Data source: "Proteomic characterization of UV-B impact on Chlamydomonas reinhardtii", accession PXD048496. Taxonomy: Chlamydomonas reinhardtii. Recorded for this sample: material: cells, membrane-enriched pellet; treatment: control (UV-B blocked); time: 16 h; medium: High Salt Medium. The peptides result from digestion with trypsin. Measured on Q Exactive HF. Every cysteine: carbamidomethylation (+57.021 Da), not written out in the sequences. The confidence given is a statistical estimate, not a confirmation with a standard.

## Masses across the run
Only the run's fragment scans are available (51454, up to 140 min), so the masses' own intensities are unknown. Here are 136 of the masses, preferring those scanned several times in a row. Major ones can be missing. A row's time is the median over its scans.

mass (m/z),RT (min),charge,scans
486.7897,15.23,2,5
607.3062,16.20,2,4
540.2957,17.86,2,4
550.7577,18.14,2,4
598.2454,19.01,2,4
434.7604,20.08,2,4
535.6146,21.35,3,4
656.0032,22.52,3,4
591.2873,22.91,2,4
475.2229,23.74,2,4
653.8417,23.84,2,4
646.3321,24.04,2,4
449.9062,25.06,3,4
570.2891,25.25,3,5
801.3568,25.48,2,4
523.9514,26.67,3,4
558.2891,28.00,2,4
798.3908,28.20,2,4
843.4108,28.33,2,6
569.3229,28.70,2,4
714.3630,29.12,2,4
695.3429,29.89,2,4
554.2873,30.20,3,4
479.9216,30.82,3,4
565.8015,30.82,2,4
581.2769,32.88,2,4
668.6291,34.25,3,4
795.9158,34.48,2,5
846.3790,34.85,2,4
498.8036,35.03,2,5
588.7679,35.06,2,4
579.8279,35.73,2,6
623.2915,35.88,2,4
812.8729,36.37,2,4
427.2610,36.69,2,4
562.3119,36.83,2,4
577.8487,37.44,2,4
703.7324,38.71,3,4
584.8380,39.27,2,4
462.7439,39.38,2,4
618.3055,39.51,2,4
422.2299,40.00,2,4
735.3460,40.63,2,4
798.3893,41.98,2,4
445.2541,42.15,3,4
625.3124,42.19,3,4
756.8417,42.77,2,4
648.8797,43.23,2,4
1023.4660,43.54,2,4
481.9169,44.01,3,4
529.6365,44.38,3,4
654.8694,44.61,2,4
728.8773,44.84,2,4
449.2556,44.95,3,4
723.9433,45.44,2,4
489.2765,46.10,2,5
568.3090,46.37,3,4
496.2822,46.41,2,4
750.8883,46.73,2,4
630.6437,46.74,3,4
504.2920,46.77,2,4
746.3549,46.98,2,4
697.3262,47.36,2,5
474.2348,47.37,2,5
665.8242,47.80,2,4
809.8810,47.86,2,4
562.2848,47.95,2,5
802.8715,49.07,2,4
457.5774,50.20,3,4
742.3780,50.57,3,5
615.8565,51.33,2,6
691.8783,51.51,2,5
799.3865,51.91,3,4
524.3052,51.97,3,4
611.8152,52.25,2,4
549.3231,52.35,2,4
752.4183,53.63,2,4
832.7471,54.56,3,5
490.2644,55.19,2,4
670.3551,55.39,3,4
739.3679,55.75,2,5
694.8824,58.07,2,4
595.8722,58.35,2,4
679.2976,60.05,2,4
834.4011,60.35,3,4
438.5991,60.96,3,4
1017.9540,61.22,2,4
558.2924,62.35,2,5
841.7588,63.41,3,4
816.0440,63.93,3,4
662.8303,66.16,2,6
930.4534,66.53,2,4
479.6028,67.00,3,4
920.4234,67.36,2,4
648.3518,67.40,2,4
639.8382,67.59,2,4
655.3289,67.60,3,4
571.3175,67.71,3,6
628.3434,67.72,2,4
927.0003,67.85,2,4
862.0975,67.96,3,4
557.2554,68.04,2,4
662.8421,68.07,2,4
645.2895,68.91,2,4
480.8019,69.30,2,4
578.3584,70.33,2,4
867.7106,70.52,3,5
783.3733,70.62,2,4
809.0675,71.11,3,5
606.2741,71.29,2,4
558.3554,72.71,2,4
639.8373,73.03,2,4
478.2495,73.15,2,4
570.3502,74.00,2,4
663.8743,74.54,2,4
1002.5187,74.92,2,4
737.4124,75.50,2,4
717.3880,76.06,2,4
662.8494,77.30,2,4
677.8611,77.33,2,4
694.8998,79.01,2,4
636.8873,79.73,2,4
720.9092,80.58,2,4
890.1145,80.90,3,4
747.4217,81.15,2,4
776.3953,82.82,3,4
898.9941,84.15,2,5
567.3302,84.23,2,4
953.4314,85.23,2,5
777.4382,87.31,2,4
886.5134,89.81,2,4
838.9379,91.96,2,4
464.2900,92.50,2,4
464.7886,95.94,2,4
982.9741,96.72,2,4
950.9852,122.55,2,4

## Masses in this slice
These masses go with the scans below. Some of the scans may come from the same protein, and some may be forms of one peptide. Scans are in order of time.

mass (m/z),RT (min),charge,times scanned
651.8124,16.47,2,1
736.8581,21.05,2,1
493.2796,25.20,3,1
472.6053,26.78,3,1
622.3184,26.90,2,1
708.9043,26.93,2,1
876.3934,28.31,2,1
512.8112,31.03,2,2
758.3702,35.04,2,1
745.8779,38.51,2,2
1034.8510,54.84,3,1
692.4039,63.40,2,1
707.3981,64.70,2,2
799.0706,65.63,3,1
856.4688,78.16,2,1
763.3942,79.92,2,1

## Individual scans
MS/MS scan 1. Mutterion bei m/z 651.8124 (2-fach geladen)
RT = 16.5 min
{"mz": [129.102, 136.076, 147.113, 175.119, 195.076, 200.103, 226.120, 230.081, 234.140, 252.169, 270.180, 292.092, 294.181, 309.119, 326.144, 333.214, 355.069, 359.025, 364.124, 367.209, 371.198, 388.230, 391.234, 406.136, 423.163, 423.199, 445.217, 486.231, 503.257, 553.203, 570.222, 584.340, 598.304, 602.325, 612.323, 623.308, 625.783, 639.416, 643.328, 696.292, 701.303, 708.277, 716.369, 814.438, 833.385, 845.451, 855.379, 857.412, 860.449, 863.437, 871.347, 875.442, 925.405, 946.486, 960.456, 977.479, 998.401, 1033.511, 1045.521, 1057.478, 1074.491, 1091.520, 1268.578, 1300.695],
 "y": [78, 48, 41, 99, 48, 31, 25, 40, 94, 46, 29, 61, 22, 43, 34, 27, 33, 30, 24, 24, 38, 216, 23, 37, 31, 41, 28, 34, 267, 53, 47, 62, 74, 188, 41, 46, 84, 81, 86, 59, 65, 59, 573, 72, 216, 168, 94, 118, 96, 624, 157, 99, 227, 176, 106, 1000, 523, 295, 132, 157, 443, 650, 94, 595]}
Peak assignments:
mz,ion
977.48,y8
1091.52,y9
863.44,y7
716.37,y6
1074.49,y9-NH3
503.26,y4
388.23,y3
602.33,y5
960.46,y8-NH3
175.12,y1
701.30,b6
195.08,b2-NH3
309.12,b3-NH3
326.14,b3
486.23,y4-NH3
423.16,b4-NH3
Rank 1: NPNNFNVDNVR - almost certain, 99%
From: CCT-theta (CHLRE_03g168450v5, A8IF08)

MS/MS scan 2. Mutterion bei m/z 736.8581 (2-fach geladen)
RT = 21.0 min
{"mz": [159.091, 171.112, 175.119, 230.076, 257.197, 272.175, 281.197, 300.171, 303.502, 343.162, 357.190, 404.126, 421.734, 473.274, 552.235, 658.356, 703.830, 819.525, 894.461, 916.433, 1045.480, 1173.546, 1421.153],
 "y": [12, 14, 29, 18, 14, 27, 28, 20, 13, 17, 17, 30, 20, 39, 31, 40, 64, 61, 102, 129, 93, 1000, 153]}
Peak assignments:
mz,ion
1173.55,y11
916.43,y8
1045.48,y9
658.36,y6
473.27,y4
175.12,y1
272.18,a2
300.17,b2
357.19,b3
159.09,imm(W)
Rank 1: IWGAEEENAAQVR - almost certain, 99%
From: Uncharacterized protein (CHLRE_01g014000v5, A0A2K3E5T6)

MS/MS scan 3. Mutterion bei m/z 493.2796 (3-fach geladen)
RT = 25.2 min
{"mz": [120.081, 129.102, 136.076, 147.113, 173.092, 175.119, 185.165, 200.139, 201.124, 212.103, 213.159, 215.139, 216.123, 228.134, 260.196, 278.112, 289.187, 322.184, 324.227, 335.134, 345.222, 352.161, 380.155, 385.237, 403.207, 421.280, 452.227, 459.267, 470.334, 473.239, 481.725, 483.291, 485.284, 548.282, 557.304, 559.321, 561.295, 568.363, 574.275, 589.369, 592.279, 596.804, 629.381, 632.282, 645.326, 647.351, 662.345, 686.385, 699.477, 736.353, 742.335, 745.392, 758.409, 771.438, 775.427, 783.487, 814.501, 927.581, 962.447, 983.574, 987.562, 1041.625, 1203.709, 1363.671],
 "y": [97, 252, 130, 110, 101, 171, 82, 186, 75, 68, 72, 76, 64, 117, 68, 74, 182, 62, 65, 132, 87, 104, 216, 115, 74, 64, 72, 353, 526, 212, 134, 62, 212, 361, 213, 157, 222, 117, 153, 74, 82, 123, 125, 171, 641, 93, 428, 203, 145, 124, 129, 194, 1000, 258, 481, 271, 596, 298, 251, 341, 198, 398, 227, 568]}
Peak assignments:
mz,ion
814.50,y7
470.33,y4
1041.63,y9
927.58,y8
129.10,y1-H2O
699.48,y6
136.08,imm(Y)
147.11,y1
173.09,b2
260.20,y2
Rank 1: TATYNLDTKPLLK - almost certain, 99%
From: Elongation factor Tu, chloroplastic (CHLRE_17g737250v5, A8JCA8)

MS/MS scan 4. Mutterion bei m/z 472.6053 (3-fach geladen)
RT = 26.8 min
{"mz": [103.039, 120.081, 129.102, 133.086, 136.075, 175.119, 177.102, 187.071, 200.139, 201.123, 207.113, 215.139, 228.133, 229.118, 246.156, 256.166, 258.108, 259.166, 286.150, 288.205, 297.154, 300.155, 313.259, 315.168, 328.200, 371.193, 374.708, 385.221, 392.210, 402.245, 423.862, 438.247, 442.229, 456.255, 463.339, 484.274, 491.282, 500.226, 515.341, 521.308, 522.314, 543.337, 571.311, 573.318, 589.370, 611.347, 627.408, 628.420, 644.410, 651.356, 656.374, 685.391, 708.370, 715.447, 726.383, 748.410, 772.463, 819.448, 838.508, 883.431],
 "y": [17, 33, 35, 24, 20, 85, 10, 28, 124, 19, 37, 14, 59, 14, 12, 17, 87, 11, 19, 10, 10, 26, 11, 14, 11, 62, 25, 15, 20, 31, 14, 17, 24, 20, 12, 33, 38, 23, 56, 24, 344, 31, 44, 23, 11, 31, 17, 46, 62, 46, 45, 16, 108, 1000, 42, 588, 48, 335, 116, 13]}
Peak assignments:
mz,ion
748.41,y6
522.31,y4
819.45,y7
258.11,int(DAA)
175.12,y1
371.19,int(LDAA)
651.36,y5
484.27,b5
300.16,int(LDA)
374.71,y6^2+
256.17,int(AAI)
Rank 1: ILDAAIAPEPIHR - almost certain, 99%
From: Elongation factor Tu, chloroplastic (CHLRE_17g737250v5, A8JCA8)

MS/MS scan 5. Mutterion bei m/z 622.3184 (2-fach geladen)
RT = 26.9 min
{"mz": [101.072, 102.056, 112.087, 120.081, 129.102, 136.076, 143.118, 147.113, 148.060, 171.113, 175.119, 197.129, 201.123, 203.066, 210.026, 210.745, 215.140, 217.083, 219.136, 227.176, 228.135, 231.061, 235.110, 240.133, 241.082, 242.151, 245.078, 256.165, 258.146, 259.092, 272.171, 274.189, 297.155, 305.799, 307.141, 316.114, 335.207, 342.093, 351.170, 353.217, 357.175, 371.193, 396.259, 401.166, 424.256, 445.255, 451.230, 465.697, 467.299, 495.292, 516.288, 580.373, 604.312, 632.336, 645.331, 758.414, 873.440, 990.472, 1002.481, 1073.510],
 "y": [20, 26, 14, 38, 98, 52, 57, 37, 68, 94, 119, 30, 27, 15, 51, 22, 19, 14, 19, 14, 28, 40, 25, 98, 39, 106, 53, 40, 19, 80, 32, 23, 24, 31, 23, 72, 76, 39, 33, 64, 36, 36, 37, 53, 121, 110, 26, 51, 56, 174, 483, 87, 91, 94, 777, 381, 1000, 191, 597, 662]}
Peak assignments:
mz,ion
873.44,y8
645.33,y6
1073.51,y10
1002.48,y9
516.29,y5
758.41,y7
175.12,y1
445.26,y4
242.15,b3
171.11,b2
316.11,int(AED)
143.12,a2
245.08,int(ED)
371.19,b4
102.06,imm(E)
274.19,y2
217.08,int(ED-CO)
112.09,imm(R-NH3)
Rank 1: GLAEDIEAGNVR - almost certain, 99%
From: Elongation factor Tu, chloroplastic (CHLRE_17g737250v5, A8JCA8)

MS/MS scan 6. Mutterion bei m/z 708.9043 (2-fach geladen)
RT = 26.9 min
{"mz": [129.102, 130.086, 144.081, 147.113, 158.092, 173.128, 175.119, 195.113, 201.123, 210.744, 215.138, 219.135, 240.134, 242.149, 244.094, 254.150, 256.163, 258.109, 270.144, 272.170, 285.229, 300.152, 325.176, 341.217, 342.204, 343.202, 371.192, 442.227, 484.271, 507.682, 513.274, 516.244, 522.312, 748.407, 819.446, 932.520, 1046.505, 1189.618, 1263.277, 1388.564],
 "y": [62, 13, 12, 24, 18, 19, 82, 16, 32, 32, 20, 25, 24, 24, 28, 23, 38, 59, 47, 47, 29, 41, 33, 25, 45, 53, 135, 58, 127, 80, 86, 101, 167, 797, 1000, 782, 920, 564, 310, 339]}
Peak assignments:
mz,ion
819.45,y7
748.41,y6
932.52,y8
1189.62,y11
522.31,y4
371.19,int(LDAA)
484.27,b5
175.12,y1
258.11,int(DAA)
342.20,b3
300.15,int(LDA)
256.16,int(AAI)
158.09,y1-NH3
Rank 1: ILDAAIAPEPIHR as its M+1 isotope - almost certain, 99%
From: Elongation factor Tu, chloroplastic (CHLRE_17g737250v5, A8JCA8)

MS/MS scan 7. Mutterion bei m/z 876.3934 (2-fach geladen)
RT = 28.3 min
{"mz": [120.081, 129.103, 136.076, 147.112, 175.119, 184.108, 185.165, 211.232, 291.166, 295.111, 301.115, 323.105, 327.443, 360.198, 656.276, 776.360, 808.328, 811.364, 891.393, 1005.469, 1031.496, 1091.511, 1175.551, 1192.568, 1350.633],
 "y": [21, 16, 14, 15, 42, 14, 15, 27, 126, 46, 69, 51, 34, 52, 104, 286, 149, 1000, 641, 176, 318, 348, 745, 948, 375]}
Peak assignments:
mz,ion
1192.57,y10
1175.55,y10-NH3
891.39,y7
1350.63,y12
1091.51,y9
776.36,y6
301.12,b3
360.20,y3
175.12,y1
Rank 1: ANDTSATSIDEWTGQR - almost certain, 99%
From: MIP18 family-like domain-containing protein (CHLRE_01g045902v5, A0A2K3E7Q4)

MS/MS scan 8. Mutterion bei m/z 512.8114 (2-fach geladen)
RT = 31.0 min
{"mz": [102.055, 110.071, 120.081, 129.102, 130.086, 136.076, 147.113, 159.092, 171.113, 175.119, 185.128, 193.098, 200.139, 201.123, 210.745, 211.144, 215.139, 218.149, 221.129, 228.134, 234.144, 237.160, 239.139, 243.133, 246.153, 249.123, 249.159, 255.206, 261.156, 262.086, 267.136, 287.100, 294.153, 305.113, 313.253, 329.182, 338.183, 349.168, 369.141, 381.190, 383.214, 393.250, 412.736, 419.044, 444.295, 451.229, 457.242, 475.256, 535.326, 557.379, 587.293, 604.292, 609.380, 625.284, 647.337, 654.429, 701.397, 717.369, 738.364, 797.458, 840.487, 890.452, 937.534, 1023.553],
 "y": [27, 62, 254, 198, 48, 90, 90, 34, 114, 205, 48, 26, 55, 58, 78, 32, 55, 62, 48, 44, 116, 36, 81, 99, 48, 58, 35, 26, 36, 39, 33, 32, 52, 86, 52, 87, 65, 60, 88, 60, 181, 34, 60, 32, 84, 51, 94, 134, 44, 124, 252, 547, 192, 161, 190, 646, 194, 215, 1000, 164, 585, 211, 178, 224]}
Peak assignments:
mz,ion
654.43,y6
840.49,y8
175.12,y1
557.38,y5
444.30,y4
185.13,b2
102.06,imm(E)
Rank 1: ALGEPLAVVR - almost certain, 99%
From: Uncharacterized protein (CHLRE_06g278211v5, A8J8Z0)

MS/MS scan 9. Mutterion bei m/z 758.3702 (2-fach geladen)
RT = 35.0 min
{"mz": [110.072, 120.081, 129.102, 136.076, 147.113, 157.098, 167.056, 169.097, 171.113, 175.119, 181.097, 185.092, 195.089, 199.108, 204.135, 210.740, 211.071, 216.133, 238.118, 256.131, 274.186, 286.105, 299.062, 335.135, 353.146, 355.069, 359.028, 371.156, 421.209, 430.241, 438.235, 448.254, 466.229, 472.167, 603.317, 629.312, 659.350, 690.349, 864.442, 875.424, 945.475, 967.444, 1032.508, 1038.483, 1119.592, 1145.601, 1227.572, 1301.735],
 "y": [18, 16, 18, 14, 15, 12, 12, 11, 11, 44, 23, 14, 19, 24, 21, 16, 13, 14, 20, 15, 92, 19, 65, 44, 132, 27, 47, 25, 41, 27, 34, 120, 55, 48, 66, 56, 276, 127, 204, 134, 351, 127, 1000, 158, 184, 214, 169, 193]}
Peak assignments:
mz,ion
1032.51,y10
945.48,y9
659.35,y6
1145.60,y11
353.15,b4-H2O
448.25,y4
466.23,b5-H2O
371.16,b4
199.11,int(PT)
181.10,int(PT-H2O)
204.14,y2
238.12,int(GPT-H2O)
129.10,y1-H2O
120.08,imm(F)
147.11,y1
256.13,int(GPT)
171.11,int(PT-CO)
Rank 1: DGPTISANTPNPFGK - highly likely, 90%
From: Uncharacterized protein (CHLRE_01g014000v5, A0A2K3E5T6)

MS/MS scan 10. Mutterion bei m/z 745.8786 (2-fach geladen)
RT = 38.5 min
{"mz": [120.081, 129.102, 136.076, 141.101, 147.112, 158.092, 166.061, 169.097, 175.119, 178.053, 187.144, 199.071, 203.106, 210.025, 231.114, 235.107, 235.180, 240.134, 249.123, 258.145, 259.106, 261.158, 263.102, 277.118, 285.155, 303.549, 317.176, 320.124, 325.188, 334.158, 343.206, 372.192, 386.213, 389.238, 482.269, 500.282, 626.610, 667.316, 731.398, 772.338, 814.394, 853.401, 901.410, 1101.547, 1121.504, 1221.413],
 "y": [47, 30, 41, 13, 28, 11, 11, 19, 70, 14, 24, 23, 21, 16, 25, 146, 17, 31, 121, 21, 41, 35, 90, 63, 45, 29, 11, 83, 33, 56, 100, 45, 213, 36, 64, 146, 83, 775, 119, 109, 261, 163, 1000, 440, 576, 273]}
Peak assignments:
mz,ion
1101.55,y10
249.12,a2
731.40,y6
277.12,b2
120.08,imm(F)
372.19,b3-H2O
259.11,b2-H2O
389.24,y3
129.10,y1-H2O
147.11,y1
258.15,y2-H2O
Rank 1: EFLGNAQNDILEK - highly likely, 90%
From: Uncharacterized protein (CHLRE_01g014000v5, A0A2K3E5T6)

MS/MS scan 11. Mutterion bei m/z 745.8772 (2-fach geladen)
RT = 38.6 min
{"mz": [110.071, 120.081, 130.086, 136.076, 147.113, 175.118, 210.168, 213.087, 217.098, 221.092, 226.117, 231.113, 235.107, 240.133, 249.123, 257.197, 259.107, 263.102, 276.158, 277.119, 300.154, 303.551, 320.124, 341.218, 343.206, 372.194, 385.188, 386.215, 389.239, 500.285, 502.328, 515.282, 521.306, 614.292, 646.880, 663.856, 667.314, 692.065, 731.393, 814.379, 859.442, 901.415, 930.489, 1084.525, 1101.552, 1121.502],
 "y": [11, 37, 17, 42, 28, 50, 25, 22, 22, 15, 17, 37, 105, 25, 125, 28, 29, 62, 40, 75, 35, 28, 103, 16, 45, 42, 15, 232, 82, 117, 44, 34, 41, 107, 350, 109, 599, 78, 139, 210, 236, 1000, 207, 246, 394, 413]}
Same precursor as scan 10 and at about the same time. Recurring here: scan 10's b2, y1, y3, y6 and y10.
Peak assignments:
mz,ion
1101.55,y10
930.49,y8
731.39,y6
249.12,a2
614.29,b6-H2O
389.24,y3
277.12,b2
502.33,y4
372.19,b3-H2O
276.16,y2
120.08,imm(F)
259.11,b2-H2O
147.11,y1
130.09,y1-NH3
Rank 1: EFLGNAQNDILEK - almost certain, 99%
From: Uncharacterized protein (CHLRE_01g014000v5, A0A2K3E5T6)

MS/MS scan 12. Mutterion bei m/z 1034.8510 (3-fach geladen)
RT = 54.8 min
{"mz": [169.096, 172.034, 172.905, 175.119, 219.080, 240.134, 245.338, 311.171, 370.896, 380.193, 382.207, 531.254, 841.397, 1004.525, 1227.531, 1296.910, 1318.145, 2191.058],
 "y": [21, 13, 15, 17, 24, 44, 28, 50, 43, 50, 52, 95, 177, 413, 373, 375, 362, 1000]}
Peak assignments:
mz,ion
1004.53,y11
382.21,b5
311.17,b4
240.13,b3
169.10,b2
175.12,y1
Rank 1: APAAASPFGAAPAASPFGSSTGGAVGGGAGASPFKR - about even, 60% / something else - about even, 40%
From: Uncharacterized protein (CHLRE_01g014000v5, A0A2K3E5T6), if the peptide is right

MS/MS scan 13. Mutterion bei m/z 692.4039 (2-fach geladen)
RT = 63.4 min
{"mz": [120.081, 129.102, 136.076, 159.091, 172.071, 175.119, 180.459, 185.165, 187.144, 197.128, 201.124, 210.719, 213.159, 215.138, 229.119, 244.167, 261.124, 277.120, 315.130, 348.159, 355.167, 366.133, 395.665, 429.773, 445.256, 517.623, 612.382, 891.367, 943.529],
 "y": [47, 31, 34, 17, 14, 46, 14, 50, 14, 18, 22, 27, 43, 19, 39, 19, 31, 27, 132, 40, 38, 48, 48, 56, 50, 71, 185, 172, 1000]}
Peak assignments:
mz,ion
943.53,y9
612.38,y6
185.17,a2
175.12,y1
213.16,b2
229.12,int(LD)
136.08,imm(Y)
261.12,int(PY)
201.12,int(LD-CO)
Rank 1: VLLDPYAPLVAGR - highly likely, 90%
From: isoamylase (CHLRE_03g207713v5, A0A2K3DZS6)

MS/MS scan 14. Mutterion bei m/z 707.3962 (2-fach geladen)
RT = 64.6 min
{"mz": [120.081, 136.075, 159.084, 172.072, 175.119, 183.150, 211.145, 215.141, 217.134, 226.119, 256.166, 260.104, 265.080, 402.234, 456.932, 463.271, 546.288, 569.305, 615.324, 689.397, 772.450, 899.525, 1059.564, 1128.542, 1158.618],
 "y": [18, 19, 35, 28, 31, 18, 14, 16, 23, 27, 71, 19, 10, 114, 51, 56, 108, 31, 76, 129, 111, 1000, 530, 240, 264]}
Peak assignments:
mz,ion
899.53,y9
1059.56,y10
1158.62,y11
689.40,y7
256.17,b3
175.12,y1
260.10,int(VC)
183.15,int(PL-CO)
215.14,int(LT)
211.15,int(PL)
Rank 1: GVVVCPLGVLTGSR - highly likely, 90%
From: Phospholipase A-2-activating protein (CHLRE_09g389912v5, A0A2K3DE20)

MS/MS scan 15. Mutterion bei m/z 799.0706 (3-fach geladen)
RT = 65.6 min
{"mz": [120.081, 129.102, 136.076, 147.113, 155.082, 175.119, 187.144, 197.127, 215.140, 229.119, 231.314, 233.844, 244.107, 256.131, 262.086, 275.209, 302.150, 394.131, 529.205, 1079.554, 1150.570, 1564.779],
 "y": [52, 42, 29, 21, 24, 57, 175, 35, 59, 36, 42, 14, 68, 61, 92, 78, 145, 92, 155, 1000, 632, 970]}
Peak assignments:
mz,ion
1079.55,y10
1564.78,y15
1150.57,y11
187.14,a2
302.15,int(PGF)
262.09,int(TC)
275.21,y2
215.14,b2
120.08,imm(F)
129.10,y1-H2O
229.12,int(ID)
197.13,b2-H2O
155.08,int(PG)
147.11,y1
Rank 1: TITCNAVAPGFIASDMTAAIDKK - highly likely, 90%
From: 3-oxoacyl-[acyl-carrier-protein] reductase (CHLRE_03g172000v5, Q84X75)

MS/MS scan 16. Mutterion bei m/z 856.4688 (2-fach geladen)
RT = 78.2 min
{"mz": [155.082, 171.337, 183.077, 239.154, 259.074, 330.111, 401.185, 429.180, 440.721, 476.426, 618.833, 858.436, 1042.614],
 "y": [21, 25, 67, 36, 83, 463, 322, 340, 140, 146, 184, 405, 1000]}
Peak assignments:
mz,ion
1042.61,y9
330.11,b3
429.18,b4
401.19,a4
259.07,b2
Rank 1: (pyro)-QM(ox)AVIQPLLLTETQK - highly likely, 90%
From: Uncharacterized protein (CHLRE_06g278211v5, A8J8Z0)

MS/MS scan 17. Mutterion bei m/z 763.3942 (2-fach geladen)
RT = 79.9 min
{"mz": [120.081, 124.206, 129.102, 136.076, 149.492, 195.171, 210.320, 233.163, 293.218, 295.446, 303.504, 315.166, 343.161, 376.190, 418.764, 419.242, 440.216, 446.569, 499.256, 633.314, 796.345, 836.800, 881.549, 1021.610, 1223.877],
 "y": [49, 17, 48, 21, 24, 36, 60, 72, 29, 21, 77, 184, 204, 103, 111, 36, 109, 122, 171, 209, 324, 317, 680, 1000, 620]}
Peak assignments: no assignments
Rank 1: not identified

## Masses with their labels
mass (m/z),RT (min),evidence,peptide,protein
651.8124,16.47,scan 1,NPNNFNVDNVR,CCT-theta (A8IF08)
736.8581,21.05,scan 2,IWGAEEENAAQVR,Uncharacterized protein (A0A2K3E5T6)
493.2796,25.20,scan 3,TATYNLDTKPLLK,"Elongation factor Tu, chloroplastic (A8JCA8)"
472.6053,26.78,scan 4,ILDAAIAPEPIHR,"Elongation factor Tu, chloroplastic (A8JCA8)"
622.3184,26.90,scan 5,GLAEDIEAGNVR,"Elongation factor Tu, chloroplastic (A8JCA8)"
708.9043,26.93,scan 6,ILDAAIAPEPIHR as its M+1 isotope,"Elongation factor Tu, chloroplastic (A8JCA8)"
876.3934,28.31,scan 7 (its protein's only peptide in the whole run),ANDTSATSIDEWTGQR,MIP18 family-like domain-containing protein (A0A2K3E7Q4) (rests on one peptide)
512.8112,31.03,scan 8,ALGEPLAVVR,Uncharacterized protein (A8J8Z0)
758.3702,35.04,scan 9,DGPTISANTPNPFGK,Uncharacterized protein (A0A2K3E5T6)
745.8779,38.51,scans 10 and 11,EFLGNAQNDILEK,Uncharacterized protein (A0A2K3E5T6)
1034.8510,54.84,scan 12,APAAASPFGAAPAASPFGSSTGGAVGGGAGASPFKR (uncertain),"Uncharacterized protein (A0A2K3E5T6), if the peptide is right"
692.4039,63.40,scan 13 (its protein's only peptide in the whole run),VLLDPYAPLVAGR,isoamylase (A0A2K3DZS6) (rests on one peptide)
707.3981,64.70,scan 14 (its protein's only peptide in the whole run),GVVVCPLGVLTGSR,Phospholipase A-2-activating protein (A0A2K3DE20) (rests on one peptide)
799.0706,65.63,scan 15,TITCNAVAPGFIASDMTAAIDKK,3-oxoacyl-[acyl-carrier-protein] reductase (Q84X75)
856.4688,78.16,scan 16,(pyro)-QM(ox)AVIQPLLLTETQK,Uncharacterized protein (A8J8Z0)
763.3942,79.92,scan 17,unknown,-

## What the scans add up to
- Scans 2, 9, 10 and 11: 3 peptides of Uncharacterized protein (CHLRE_01g014000v5, A0A2K3E5T6). These scans cover residues 38-50, 59-71 and 86-100 of its 201 residues. Scan 12 may belong here too.
- Scans 3, 4, 5 and 6: 3 peptides of Elongation factor Tu, chloroplastic (CHLRE_17g737250v5, A8JCA8). These scans cover residues 422-434, 712-723 and 808-820 of its 989 residues.
- Scans 8 and 16: 2 peptides of Uncharacterized protein (CHLRE_06g278211v5, A8J8Z0). These scans cover residues 81-90 and 127-141 of its 202 residues.